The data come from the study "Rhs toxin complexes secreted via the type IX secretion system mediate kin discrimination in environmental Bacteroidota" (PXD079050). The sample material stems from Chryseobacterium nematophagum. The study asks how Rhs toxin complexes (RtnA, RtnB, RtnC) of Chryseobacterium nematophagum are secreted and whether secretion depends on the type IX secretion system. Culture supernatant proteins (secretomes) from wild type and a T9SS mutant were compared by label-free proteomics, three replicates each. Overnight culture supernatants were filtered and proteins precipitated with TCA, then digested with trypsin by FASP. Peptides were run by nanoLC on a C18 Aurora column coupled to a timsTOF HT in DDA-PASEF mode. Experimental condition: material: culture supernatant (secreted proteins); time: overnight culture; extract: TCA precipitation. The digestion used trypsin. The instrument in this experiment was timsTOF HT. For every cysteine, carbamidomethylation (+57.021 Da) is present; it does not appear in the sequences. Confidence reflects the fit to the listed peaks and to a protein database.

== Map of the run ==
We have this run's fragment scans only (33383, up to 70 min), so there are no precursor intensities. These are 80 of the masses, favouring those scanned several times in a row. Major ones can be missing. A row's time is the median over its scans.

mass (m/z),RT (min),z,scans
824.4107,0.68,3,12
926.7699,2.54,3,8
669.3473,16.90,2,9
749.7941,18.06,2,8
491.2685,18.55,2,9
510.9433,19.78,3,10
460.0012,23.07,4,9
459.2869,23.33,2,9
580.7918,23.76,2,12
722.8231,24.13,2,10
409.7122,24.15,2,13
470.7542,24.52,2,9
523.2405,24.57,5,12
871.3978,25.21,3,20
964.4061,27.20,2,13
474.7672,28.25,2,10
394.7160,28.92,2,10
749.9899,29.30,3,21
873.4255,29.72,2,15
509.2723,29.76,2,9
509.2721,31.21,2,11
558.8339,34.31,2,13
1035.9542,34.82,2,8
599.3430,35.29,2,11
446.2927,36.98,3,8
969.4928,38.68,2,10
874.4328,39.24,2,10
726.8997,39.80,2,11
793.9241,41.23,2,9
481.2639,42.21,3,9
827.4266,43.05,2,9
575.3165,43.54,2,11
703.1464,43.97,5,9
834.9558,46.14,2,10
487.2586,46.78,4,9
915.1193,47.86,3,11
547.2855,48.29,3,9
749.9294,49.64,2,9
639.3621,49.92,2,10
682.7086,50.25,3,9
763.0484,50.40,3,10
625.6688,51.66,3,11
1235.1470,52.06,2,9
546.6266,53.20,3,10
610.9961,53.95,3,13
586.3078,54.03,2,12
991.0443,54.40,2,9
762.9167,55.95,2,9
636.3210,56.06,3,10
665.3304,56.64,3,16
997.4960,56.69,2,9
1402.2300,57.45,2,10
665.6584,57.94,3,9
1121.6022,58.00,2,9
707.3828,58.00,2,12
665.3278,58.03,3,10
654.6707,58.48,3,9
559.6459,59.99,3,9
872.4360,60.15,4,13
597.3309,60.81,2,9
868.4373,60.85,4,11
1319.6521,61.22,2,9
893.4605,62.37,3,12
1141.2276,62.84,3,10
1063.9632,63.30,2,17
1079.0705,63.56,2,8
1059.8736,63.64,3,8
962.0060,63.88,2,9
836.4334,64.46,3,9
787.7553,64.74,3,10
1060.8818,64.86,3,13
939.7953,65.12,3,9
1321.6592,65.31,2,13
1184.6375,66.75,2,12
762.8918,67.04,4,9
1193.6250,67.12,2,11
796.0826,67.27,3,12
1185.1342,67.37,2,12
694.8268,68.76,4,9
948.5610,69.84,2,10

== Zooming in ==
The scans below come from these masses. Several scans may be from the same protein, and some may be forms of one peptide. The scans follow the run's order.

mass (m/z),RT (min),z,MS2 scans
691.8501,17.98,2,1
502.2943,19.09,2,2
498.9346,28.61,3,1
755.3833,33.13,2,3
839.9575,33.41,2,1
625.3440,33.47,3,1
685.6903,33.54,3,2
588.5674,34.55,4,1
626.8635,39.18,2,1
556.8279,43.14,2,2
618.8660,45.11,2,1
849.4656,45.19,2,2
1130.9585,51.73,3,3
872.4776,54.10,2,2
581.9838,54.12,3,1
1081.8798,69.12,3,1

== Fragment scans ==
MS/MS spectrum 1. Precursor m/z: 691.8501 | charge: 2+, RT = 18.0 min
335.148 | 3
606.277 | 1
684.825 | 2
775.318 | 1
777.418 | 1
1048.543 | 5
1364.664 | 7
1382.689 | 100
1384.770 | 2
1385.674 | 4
Proposed peptide: VKSYIADRDCR - 0.60; alternatively another sequence or form - 0.40
Source protein: Succinate--CoA ligase [ADP-forming] subunit alpha (sucD, A0A3M7LBH3), if the peptide is right
Labelled peaks: 335.148 is y2 | 606.277 is y4 | 777.418 is b7 | 1048.543 is b9 | 775.318 is y6-NH3 | 1382.689 is precursor

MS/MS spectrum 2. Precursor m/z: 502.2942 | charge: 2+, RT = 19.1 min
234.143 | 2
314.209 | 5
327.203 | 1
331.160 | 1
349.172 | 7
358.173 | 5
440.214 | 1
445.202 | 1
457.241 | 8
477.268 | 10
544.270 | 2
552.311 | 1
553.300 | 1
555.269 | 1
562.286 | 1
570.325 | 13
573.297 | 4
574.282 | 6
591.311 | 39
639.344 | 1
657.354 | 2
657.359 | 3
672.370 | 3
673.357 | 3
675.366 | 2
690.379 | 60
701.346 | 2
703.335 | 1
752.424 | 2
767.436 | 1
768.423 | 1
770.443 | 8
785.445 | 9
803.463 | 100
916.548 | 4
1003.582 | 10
Proposed peptide: SILVNKDSK - 0.99
Source protein: Succinate--CoA ligase [ADP-forming] subunit alpha (sucD, A0A3M7LBH3)
Labelled peaks: 234.143 is y2 | 349.172 is y3 | 477.268 is y4 | 591.311 is y5 | 690.379 is y6 | 803.463 is y7 | 916.548 is y8 | 314.209 is b3 | 770.443 is b7 | 331.160 is y3-H2O | 573.297 is y5-H2O | 574.282 is y5-NH3 | 672.370 is y6-H2O | 673.357 is y6-NH3 | 752.424 is b7-H2O | 1003.582 is precursor | 327.203 is int LVN | 358.173 is int NKD | 445.202 is int NKDS | 457.241 is int VNKD

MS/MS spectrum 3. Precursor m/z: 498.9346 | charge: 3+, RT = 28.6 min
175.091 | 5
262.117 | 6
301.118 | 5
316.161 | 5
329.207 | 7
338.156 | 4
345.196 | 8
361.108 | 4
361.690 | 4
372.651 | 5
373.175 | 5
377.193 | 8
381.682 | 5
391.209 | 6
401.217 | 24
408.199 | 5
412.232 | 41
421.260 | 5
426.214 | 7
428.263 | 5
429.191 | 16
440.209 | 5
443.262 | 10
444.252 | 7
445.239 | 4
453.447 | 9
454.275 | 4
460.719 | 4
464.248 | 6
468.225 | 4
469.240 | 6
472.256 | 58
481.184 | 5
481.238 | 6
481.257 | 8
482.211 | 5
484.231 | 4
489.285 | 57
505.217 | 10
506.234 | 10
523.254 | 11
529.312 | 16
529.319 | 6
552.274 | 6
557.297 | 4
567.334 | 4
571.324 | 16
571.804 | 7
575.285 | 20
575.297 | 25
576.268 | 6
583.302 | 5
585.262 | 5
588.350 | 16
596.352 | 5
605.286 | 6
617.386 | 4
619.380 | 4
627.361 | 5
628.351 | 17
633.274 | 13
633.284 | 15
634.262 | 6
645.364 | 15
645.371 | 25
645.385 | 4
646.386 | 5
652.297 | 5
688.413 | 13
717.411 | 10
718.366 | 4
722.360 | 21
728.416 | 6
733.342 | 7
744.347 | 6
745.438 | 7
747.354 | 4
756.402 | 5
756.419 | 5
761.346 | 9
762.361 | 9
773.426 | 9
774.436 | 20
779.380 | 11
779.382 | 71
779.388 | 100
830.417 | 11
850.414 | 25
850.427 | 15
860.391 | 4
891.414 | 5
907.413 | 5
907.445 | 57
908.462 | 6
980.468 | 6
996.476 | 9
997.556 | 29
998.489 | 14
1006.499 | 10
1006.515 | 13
Proposed peptide: KVFNVGAGFYHQK - 0.99
Source protein: Porin (D1632_09440, A0A3M7LCQ2)
Labelled peaks: 412.232 is y3 | 575.297 is y4 | 722.360 is y5 | 361.690 is y5²⁺ | 779.382 is y6 | 850.427 is y7 | 907.445 is y8 | 1006.515 is y9 | 489.285 is b4 | 588.350 is b5 | 645.371 is b6 | 773.426 is b8 | 762.361 is y6-NH3 | 381.682 is y6-NH3²⁺ | 552.274 is y10-NH3²⁺ | 472.256 is b4-NH3 | 571.324 is b5-NH3 | 627.361 is b6-H2O | 628.351 is b6-NH3 | 756.402 is b8-NH3 | 745.438 is a8 | 429.191 is int YHQ

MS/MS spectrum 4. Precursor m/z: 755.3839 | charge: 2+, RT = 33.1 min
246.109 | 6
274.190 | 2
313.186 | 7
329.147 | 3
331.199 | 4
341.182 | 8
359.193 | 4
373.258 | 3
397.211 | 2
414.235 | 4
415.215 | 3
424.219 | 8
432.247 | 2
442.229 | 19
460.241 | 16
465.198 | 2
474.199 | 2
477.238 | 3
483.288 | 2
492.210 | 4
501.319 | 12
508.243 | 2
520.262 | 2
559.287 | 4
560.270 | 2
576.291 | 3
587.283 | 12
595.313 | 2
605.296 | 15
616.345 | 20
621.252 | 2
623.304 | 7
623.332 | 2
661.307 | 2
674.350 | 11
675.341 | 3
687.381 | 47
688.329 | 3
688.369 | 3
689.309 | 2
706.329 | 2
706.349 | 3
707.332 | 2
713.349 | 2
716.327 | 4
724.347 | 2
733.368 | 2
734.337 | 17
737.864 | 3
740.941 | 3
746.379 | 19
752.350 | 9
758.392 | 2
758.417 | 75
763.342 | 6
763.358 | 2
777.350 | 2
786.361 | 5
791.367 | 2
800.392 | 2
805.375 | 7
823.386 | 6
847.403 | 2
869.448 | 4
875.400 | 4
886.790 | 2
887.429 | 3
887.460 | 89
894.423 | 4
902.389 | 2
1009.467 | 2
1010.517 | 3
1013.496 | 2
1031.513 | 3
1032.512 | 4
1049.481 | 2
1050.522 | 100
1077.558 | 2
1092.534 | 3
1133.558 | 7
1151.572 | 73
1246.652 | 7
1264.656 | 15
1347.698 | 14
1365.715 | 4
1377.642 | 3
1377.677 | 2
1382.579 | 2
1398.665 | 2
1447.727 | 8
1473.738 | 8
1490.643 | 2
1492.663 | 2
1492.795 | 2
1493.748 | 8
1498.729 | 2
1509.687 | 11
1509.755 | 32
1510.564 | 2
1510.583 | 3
Proposed peptide: SGTLTYEAADQVVR - 0.99
Source protein: Succinate--CoA ligase [ADP-forming] subunit alpha (sucD, A0A3M7LBH3)
Labelled peaks: 274.190 is y2 | 373.258 is y3 | 501.319 is y4 | 616.345 is y5 | 687.381 is y6 | 758.417 is y7 | 887.460 is y8 | 1050.522 is y9 | 1151.572 is y10 | 576.291 is y10²⁺ | 1264.656 is y11 | 1365.715 is y12 | 246.109 is b3 | 359.193 is b4 | 460.241 is b5 | 623.304 is b6 | 752.350 is b7 | 823.386 is b8 | 894.423 is b9 | 869.448 is y8-H2O | 1032.512 is y9-H2O | 1133.558 is y10-H2O | 1246.652 is y11-H2O | 1347.698 is y12-H2O | 674.350 is y12-H2O²⁺ | 341.182 is b4-H2O | 442.229 is b5-H2O | 605.296 is b6-H2O | 734.337 is b7-H2O | 805.375 is b8-H2O | 331.199 is a4 | 432.247 is a5 | 595.313 is a6 | 746.379 is precursor-H2O²⁺ | 1509.755 is precursor | 465.198 is int TYEA

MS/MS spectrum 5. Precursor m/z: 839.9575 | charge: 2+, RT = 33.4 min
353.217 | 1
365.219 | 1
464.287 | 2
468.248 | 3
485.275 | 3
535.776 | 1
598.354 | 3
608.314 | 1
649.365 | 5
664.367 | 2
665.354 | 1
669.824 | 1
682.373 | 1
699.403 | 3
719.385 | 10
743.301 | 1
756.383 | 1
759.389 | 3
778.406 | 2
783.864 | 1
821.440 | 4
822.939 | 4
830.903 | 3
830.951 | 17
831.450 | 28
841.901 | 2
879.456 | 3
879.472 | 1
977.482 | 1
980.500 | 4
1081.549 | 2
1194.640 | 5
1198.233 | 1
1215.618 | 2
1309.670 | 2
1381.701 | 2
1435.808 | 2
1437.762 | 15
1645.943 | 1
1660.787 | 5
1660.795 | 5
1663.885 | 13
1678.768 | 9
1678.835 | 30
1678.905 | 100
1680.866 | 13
Proposed peptide: QLKDLTTTEGQVFAK - 0.99
Source protein: DUF4294 domain-containing protein (D1631_09990, A0A3M7TG42)
Labelled peaks: 365.219 is y3 | 464.287 is y4 | 649.365 is y6 | 778.406 is y7 | 879.456 is y8 | 980.500 is y9 | 1081.549 is y10 | 1194.640 is y11 | 1309.670 is y12 | 1437.762 is y13 | 719.385 is y13²⁺ | 485.275 is b4 | 598.354 is b5 | 699.403 is b6 | 1215.618 is b11 | 608.314 is b11²⁺ | 353.217 is b3-NH3 | 468.248 is b4-NH3 | 682.373 is b6-NH3 | 535.776 is b10-NH3²⁺ | 830.951 is precursor-H2O²⁺ | 831.450 is precursor-NH3²⁺ | 1678.905 is precursor

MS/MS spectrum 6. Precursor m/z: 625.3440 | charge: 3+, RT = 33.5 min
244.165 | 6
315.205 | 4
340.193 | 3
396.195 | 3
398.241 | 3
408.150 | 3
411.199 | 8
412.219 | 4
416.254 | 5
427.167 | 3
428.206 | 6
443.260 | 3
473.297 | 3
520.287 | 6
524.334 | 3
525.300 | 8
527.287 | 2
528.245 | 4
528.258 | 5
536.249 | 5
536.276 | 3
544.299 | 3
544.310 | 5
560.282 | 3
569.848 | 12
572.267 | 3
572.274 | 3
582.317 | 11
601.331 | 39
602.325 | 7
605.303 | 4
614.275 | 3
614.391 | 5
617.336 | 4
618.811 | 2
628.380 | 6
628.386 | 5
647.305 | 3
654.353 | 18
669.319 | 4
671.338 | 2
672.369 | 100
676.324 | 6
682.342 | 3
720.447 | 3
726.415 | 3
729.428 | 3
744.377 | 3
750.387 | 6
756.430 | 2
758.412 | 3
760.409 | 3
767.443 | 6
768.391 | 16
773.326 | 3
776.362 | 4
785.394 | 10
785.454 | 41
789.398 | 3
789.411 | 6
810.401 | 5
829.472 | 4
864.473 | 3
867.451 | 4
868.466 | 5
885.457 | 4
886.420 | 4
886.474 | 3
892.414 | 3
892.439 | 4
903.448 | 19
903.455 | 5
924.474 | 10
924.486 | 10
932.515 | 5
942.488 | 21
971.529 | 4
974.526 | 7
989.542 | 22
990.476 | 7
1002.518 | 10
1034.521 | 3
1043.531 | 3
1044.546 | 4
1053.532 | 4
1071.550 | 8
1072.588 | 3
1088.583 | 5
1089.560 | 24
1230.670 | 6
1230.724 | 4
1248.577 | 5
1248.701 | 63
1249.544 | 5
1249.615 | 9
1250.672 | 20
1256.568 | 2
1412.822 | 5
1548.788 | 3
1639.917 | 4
Proposed peptide: ESGSTKPVVGFIAGQTAPK - 0.99
Source protein: Succinate--CoA ligase [ADP-forming] subunit alpha (sucD, A0A3M7LBH3)
Labelled peaks: 244.165 is y2 | 315.205 is y3 | 416.254 is y4 | 544.310 is y5 | 601.331 is y6 | 672.369 is y7 | 785.454 is y8 | 932.515 is y9 | 989.542 is y10 | 1412.822 is y14 | 829.472 is y17²⁺ | 885.457 is b9 | 942.488 is b10 | 1089.560 is b11 | 398.241 is y4-H2O | 527.287 is y5-NH3 | 654.353 is y7-H2O | 767.443 is y8-H2O | 971.529 is y10-H2O | 1639.917 is y17-H2O | 864.473 is y18-NH3²⁺ | 572.267 is b6-H2O | 669.319 is b7-H2O | 768.391 is b8-H2O | 867.451 is b9-H2O | 924.474 is b10-H2O | 1071.550 is b11-H2O | 536.276 is b11-H2O²⁺

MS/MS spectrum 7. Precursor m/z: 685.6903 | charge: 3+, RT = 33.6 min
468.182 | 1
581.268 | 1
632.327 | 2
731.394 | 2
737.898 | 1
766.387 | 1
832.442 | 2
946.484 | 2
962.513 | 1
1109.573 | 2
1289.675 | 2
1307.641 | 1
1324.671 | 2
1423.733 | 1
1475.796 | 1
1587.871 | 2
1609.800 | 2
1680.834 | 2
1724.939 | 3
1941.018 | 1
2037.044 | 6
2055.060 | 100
Proposed peptide: GGSEHLGKPVFNTVADAVEK - 0.99
Source protein: Succinate--CoA ligase [ADP-forming] subunit alpha (sucD, A0A3M7LBH3)
Labelled peaks: 632.327 is y6 | 731.394 is y7 | 832.442 is y8 | 946.484 is y9 | 1289.675 is y12 | 737.898 is y14²⁺ | 1587.871 is y15 | 1724.939 is y16 | 1941.018 is y18 | 468.182 is b5 | 581.268 is b6 | 766.387 is b8 | 962.513 is b10 | 1109.573 is b11 | 1324.671 is b13 | 1423.733 is b14 | 1609.800 is b16 | 1680.834 is b17 | 1307.641 is b13-NH3 | 2055.060 is precursor

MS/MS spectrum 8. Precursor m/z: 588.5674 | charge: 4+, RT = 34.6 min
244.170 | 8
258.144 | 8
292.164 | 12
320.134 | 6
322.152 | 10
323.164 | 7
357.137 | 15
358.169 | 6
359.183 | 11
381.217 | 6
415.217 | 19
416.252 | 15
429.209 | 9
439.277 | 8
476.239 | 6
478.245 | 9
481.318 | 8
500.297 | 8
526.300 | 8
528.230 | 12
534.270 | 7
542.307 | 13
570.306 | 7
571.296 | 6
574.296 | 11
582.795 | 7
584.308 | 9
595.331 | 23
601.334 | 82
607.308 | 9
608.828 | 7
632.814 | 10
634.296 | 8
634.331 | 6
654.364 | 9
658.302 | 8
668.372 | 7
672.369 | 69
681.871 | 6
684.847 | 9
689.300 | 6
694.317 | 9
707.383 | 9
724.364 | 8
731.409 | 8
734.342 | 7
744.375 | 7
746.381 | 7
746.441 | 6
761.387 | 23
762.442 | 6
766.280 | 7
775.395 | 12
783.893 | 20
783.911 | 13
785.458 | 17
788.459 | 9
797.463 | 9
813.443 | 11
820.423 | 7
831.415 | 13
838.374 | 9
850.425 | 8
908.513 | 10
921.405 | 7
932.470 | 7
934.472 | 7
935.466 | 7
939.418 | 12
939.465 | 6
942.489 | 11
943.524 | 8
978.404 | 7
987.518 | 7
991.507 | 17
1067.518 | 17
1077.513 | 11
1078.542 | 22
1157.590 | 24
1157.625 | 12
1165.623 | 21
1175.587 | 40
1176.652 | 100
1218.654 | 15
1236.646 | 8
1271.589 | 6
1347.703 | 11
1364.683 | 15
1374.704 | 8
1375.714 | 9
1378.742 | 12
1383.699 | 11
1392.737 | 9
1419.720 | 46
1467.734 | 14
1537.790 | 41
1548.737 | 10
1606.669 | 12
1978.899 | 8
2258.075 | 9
Compared with scan 6, the neutral mass is about 477.23 Da heavier. Recurring here: scan 6's y2, y4, y6, y7 and y8. Moved by the same mass: scan 6's b10 to 1419.720 (b13 here).
Proposed peptide: WYKESGSTKPVVGFIAGQTAPK - 0.99
Source protein: Succinate--CoA ligase [ADP-forming] subunit alpha (sucD, A0A3M7LBH3)
Labelled peaks: 244.170 is y2 | 416.252 is y4 | 601.334 is y6 | 672.369 is y7 | 785.458 is y8 | 478.245 is b3 | 694.317 is b5 | 838.374 is b7 | 939.418 is b8 | 1067.518 is b9 | 534.270 is b9²⁺ | 582.795 is b10²⁺ | 1419.720 is b13 | 783.893 is b14²⁺ | 584.308 is b16³⁺ | 526.300 is y5-H2O | 292.164 is y6-H2O²⁺ | 654.364 is y7-H2O | 921.405 is b8-H2O | 775.395 is b14-NH3²⁺ | 322.152 is a2

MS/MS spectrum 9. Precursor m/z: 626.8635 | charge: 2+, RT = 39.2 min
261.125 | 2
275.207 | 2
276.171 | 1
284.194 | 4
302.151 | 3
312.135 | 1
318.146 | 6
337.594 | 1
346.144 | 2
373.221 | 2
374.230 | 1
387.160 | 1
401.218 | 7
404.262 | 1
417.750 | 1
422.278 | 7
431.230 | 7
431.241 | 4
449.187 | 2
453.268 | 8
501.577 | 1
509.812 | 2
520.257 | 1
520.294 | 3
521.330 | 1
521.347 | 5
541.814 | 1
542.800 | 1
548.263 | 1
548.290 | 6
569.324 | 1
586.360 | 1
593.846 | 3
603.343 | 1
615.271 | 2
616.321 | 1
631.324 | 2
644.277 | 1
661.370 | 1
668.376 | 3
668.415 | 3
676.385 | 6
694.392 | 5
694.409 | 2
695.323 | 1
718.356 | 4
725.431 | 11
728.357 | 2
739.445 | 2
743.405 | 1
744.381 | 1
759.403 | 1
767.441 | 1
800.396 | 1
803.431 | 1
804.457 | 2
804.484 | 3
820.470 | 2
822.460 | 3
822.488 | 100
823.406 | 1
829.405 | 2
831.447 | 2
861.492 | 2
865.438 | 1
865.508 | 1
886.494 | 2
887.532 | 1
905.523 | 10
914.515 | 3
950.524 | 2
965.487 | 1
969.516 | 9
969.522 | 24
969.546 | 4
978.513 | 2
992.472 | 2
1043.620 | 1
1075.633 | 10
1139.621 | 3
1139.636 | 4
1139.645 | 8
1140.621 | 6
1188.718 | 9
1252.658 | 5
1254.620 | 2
Proposed peptide: IGIM[Oxidation]PGFVFKK - 0.99
Source protein: Succinate--CoA ligase [ADP-forming] subunit alpha (sucD, A0A3M7LBH3)
Labelled peaks: 275.207 is y2 | 422.278 is y3 | 521.347 is y4 | 668.415 is y5 | 725.431 is y6 | 822.488 is y7 | 969.522 is y8 | 541.814 is y9²⁺ | 1139.621 is y10 | 284.194 is b3 | 431.230 is b4 | 831.447 is b8 | 978.513 is b9 | 905.523 is y8-CH4SO | 509.812 is y9-CH4SO²⁺ | 1075.633 is y10-CH4SO | 668.376 is b7-CH4SO | 767.441 is b8-CH4SO | 914.515 is b9-CH4SO | 950.524 is a9 | 261.125 is int IM[Oxidation] | 276.171 is int FK | 302.151 is int PGF | 318.146 is int GIM[Oxidation] | 401.218 is int PGFV | 449.187 is int M[Oxidation]PGF | 548.290 is int PGFVF | 676.385 is int PGFVFK

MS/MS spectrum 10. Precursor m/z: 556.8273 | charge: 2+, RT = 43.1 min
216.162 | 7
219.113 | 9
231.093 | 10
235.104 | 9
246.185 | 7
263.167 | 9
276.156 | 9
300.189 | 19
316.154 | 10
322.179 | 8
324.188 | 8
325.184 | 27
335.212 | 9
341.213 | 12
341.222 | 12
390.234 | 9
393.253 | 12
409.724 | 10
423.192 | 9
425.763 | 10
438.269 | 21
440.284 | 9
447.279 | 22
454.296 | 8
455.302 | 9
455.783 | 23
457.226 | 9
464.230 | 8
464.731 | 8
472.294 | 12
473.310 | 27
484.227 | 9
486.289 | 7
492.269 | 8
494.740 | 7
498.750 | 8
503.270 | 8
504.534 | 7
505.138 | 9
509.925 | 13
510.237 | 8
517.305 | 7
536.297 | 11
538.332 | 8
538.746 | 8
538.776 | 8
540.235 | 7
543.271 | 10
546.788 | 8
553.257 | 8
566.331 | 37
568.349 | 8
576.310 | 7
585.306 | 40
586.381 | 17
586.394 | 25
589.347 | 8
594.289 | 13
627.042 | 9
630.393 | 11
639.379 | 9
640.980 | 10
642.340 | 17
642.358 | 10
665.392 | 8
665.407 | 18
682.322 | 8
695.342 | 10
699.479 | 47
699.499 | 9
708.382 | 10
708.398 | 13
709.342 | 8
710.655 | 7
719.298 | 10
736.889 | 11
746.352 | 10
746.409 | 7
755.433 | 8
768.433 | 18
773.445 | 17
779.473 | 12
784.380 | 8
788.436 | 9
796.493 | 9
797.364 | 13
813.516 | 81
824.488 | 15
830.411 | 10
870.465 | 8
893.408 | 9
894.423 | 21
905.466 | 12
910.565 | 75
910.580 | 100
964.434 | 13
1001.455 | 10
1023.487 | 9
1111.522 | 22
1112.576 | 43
Proposed peptide: AMPNIIQVVK - 0.99
Source protein: Purine nucleoside phosphorylase (D1632_17085, A0A3M7L7N0)
Labelled peaks: 246.185 is y2 | 473.310 is y4 | 586.394 is y5 | 699.479 is y6 | 813.516 is y7 | 910.565 is y8 | 455.783 is y8²⁺ | 455.302 is y4-H2O | 796.493 is y7-NH3 | 447.279 is y8-NH3²⁺ | 510.237 is b5-NH3 | 341.222 is int NII | 438.269 is int PNII | 566.331 is int PNIIQ

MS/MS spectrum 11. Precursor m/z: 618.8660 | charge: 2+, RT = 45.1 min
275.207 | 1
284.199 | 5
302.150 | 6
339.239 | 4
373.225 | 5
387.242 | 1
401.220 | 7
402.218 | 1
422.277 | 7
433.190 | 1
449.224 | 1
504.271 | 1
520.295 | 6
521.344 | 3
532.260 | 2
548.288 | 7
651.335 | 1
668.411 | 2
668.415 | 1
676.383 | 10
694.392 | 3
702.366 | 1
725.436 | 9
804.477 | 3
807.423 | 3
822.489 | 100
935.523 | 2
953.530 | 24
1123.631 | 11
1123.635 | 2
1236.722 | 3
Against scan 9, this peptide measures about 16.00 Da lighter. Shared peaks include scan 9's b3, y2, y3, y4, y5, y6 and y7. Moved by the same mass: scan 9's y8 to 953.530, y10 to 1123.635.
Proposed peptide: IGIMPGFVFKK - 0.99
Source protein: Succinate--CoA ligase [ADP-forming] subunit alpha (sucD, A0A3M7LBH3)
Labelled peaks: 275.207 is y2 | 422.277 is y3 | 521.344 is y4 | 668.411 is y5 | 725.436 is y6 | 822.489 is y7 | 953.530 is y8 | 1123.635 is y10 | 284.199 is b3 | 1236.722 is precursor | 302.150 is int PGF | 401.220 is int PGFV | 433.190 is int MPGF | 548.288 is int PGFVF | 676.383 is int PGFVFK

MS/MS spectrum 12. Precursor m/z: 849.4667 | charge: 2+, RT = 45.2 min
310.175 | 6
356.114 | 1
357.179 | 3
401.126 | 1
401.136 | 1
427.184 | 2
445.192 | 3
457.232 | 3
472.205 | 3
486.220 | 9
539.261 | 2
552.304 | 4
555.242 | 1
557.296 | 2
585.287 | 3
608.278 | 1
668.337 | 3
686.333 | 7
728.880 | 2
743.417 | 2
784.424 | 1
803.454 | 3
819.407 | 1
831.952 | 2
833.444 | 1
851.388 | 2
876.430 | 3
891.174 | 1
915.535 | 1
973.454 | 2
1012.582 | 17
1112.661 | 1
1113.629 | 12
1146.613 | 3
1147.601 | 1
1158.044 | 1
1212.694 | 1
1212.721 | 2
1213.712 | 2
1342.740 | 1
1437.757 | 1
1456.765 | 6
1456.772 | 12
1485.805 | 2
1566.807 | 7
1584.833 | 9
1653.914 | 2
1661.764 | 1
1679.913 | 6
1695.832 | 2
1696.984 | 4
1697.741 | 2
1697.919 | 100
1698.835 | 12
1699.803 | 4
Proposed peptide: LQDEVTPLHILEYK - 0.99
Source protein: Purine nucleoside phosphorylase (D1632_17085, A0A3M7L7N0)
Labelled peaks: 310.175 is y2 | 552.304 is y4 | 915.535 is y7 | 1012.582 is y8 | 1113.629 is y9 | 1212.694 is y10 | 1456.765 is y12 | 728.880 is y12²⁺ | 1584.833 is y13 | 357.179 is b3 | 486.220 is b4 | 585.287 is b5 | 686.333 is b6 | 1146.613 is b10 | 784.424 is y6-H2O | 1566.807 is y13-H2O | 557.296 is a5 | 1697.919 is precursor | 445.192 is int DEVT | 472.205 is int QDEV

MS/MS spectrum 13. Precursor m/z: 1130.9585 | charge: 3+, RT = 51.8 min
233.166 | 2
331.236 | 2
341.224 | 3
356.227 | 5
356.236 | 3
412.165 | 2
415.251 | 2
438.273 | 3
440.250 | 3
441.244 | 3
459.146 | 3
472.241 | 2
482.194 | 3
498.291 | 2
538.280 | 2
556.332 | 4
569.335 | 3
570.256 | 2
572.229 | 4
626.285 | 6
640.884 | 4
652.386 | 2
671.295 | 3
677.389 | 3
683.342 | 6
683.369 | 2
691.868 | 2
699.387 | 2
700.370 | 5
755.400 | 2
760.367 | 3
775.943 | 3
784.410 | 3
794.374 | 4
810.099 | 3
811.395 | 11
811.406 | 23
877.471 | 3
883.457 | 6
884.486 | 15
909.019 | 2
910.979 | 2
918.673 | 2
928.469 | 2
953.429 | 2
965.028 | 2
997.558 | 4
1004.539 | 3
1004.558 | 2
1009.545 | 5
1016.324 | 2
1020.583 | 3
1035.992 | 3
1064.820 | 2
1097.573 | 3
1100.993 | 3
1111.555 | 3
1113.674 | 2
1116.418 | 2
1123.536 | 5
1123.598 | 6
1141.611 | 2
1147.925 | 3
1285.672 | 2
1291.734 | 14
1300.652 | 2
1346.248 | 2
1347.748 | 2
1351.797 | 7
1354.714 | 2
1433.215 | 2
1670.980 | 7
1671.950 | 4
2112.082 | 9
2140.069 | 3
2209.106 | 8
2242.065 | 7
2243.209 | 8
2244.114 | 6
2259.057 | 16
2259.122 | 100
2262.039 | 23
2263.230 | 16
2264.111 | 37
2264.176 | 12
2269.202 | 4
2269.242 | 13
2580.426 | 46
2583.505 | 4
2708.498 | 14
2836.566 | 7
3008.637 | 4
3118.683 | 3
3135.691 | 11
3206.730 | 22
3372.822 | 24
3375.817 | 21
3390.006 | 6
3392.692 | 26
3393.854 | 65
Proposed peptide: AIAGAGNQQPTIGTGNIIYAQAGLLLPSQAEKPK - 0.90
Source protein: Porin (D1632_09440, A0A3M7LCQ2)
Labelled peaks: 884.486 is y8 | 997.558 is y9 | 640.884 is y12²⁺ | 1351.797 is y13 | 775.943 is y15²⁺ | 2269.242 is y22 | 2580.426 is y25 | 2708.498 is y26 | 2836.566 is y27 | 3135.691 is y31 | 3206.730 is y32 | 441.244 is b6 | 683.342 is b8 | 811.406 is b9 | 683.369 is y6-NH3 | 1346.248 is y26-NH3²⁺ | 3118.683 is y31-NH3 | 794.374 is b9-NH3 | 2264.176 is b24-NH3 | 440.250 is int QPTI

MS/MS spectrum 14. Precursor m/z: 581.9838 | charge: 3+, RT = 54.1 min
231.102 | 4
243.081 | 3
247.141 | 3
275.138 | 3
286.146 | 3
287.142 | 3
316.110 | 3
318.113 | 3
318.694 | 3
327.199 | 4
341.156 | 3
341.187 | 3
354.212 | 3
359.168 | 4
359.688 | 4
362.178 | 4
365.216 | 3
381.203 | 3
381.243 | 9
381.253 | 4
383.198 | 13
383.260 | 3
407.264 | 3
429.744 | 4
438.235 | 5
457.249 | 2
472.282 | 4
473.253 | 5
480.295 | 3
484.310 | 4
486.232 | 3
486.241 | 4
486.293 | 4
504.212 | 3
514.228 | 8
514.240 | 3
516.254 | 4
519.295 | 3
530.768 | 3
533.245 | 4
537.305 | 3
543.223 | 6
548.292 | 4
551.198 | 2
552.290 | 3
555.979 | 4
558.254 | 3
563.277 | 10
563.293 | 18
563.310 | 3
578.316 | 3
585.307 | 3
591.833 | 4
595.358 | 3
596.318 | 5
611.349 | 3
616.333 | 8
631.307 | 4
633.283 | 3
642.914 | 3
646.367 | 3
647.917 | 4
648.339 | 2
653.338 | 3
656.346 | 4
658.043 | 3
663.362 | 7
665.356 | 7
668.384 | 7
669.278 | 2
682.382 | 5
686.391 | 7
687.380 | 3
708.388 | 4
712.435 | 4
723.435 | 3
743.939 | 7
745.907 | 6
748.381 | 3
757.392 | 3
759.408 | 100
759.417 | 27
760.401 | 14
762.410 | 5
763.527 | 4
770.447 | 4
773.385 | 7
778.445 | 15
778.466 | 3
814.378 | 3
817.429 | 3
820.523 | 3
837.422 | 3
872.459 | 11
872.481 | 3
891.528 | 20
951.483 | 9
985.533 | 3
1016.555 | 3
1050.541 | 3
Proposed peptide: VIVCITEGIPVADMVK - 0.85; alternatively another sequence or form - 0.15
Source protein: Succinate--CoA ligase [ADP-forming] subunit alpha (sucD, A0A3M7LBH3)
Labelled peaks: 563.293 is y5 | 759.408 is y7 | 872.481 is y8 | 686.391 is b6 | 872.459 is b8 | 985.533 is b9 | 757.392 is y14-H2O²⁺ | 668.384 is b6-H2O | 318.113 is int ADM | 381.253 is int IPVA | 504.212 is int CITE

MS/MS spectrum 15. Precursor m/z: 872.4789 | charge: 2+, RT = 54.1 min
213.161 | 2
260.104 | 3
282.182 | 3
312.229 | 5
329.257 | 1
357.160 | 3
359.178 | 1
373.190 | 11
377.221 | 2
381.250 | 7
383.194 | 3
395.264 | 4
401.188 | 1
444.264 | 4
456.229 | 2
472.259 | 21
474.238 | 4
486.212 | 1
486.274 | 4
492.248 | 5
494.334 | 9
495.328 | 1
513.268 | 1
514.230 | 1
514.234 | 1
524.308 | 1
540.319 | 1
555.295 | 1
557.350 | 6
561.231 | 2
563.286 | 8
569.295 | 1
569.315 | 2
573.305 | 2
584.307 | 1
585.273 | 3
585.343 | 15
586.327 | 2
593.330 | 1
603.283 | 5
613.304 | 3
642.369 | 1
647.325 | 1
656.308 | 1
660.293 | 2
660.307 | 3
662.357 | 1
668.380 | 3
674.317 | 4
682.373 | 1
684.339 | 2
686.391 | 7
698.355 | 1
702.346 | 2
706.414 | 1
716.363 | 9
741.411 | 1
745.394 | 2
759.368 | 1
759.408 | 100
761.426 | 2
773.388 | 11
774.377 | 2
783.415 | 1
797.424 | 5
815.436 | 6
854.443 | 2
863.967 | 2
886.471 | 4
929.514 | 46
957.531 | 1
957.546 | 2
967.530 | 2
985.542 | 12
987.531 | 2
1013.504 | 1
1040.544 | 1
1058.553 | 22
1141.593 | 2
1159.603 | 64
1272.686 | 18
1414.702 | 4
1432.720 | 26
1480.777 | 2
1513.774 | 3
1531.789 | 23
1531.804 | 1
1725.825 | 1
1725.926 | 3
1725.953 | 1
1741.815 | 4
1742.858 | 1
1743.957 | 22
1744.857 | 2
Same neutral mass as scan 14, in a different charge state and at about the same time. The peaks in common include scan 14's b6, b9, y5 and y7.
Proposed peptide: VIVCITEGIPVADMVK - 0.99
Source protein: Succinate--CoA ligase [ADP-forming] subunit alpha (sucD, A0A3M7LBH3)
Labelled peaks: 377.221 is y3 | 492.248 is y4 | 563.286 is y5 | 662.357 is y6 | 759.408 is y7 | 929.514 is y9 | 1058.553 is y10 | 1159.603 is y11 | 1272.686 is y12 | 1432.720 is y13 | 1531.789 is y14 | 213.161 is b2 | 312.229 is b3 | 472.259 is b4 | 585.343 is b5 | 686.391 is b6 | 815.436 is b7 | 985.542 is b9 | 474.238 is y4-H2O | 1040.544 is y10-H2O | 1141.593 is y11-H2O | 1414.702 is y13-H2O | 1513.774 is y14-H2O | 668.380 is b6-H2O | 797.424 is b7-H2O | 854.443 is b8-H2O | 967.530 is b9-H2O | 444.264 is a4 | 557.350 is a5 | 957.546 is a9 | 863.967 is precursor-NH3²⁺ | 373.190 is int IVC | 381.250 is int IPVA | 383.194 is int PVAD | 486.274 is int IVCI | 514.234 is int PVADM | 613.304 is int PVADMV

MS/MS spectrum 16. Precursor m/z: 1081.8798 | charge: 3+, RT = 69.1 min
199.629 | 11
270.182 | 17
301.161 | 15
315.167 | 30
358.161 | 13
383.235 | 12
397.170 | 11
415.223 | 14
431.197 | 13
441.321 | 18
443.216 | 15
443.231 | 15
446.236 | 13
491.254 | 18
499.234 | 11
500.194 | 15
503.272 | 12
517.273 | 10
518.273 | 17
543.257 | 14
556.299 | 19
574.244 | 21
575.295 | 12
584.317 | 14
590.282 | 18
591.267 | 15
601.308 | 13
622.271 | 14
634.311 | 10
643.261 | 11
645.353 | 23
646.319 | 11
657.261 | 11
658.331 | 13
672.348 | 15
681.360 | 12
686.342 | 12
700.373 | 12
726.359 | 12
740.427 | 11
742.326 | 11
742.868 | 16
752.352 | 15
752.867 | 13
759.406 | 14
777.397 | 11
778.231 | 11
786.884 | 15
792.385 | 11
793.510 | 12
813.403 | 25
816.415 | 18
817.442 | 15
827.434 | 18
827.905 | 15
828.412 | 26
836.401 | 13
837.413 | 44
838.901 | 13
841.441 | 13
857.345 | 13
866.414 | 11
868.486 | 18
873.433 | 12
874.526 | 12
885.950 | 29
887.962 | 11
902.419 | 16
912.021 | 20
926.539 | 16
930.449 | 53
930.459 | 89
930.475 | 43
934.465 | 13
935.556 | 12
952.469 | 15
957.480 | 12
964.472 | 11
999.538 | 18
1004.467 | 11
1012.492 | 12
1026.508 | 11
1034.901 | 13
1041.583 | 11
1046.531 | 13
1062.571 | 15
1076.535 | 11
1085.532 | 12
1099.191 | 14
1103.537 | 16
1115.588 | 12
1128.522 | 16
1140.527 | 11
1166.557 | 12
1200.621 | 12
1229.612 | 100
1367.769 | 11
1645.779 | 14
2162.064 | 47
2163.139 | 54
Proposed peptide: EALELFINDPETEAVVMIGEIGGGLEAEAAR - 0.90
Source protein: Succinate--CoA ligase [ADP-forming] subunit alpha (sucD, A0A3M7LBH3)
Labelled peaks: 446.236 is y4 | 517.273 is y5 | 646.319 is y6 | 759.406 is y7 | 816.415 is y8 | 873.433 is y9 | 930.459 is y10 | 1229.612 is y13 | 443.216 is b4 | 556.299 is b5 | 930.475 is b8 | 1026.508 is y11-NH3 | 827.434 is y17-H2O²⁺ | 270.182 is int AVV | 431.197 is int MIGE

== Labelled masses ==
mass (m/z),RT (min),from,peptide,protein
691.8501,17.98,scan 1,VKSYIADRDCR (uncertain),"sucD, if the peptide is right"
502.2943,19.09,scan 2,SILVNKDSK,sucD
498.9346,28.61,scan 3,KVFNVGAGFYHQK,Porin (A0A3M7LCQ2)
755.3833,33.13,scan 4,SGTLTYEAADQVVR,sucD
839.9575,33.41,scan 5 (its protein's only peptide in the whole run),QLKDLTTTEGQVFAK,DUF4294 domain-containing protein (A0A3M7TG42) (rests on one peptide)
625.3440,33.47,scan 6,ESGSTKPVVGFIAGQTAPK,sucD
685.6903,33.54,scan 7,GGSEHLGKPVFNTVADAVEK,sucD
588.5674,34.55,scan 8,WYKESGSTKPVVGFIAGQTAPK,sucD
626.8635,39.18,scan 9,IGIM[Oxidation]PGFVFKK,sucD
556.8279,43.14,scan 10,AMPNIIQVVK,Purine nucleoside phosphorylase (A0A3M7L7N0)
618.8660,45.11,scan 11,IGIMPGFVFKK,sucD
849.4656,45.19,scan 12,LQDEVTPLHILEYK,Purine nucleoside phosphorylase (A0A3M7L7N0)
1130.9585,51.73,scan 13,AIAGAGNQQPTIGTGNIIYAQAGLLLPSQAEKPK,Porin (A0A3M7LCQ2)
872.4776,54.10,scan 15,VIVCITEGIPVADMVK,sucD
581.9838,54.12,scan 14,VIVCITEGIPVADMVK,sucD
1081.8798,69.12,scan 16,EALELFINDPETEAVVMIGEIGGGLEAEAAR,sucD

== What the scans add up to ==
- Scans 2, 4, 6, 7, 8, 9, 11, 14, 15 and 16: 8 peptides of Succinate--CoA ligase [ADP-forming] subunit alpha (sucD, A0A3M7LBH3). These scans cover residues 2-10, 44-63, 92-107, 135-145, 154-167 and 190-242 of its 293 residues. Scan 1 may belong here too.
- Scans 3 and 13: 2 peptides of Porin (D1632_09440, A0A3M7LCQ2). These scans cover residues 270-282 and 356-389 of its 459 residues.
- Scans 10 and 12: 2 peptides of Purine nucleoside phosphorylase (D1632_17085, A0A3M7L7N0). These scans cover residues 33-46 and 255-264 of its 270 residues.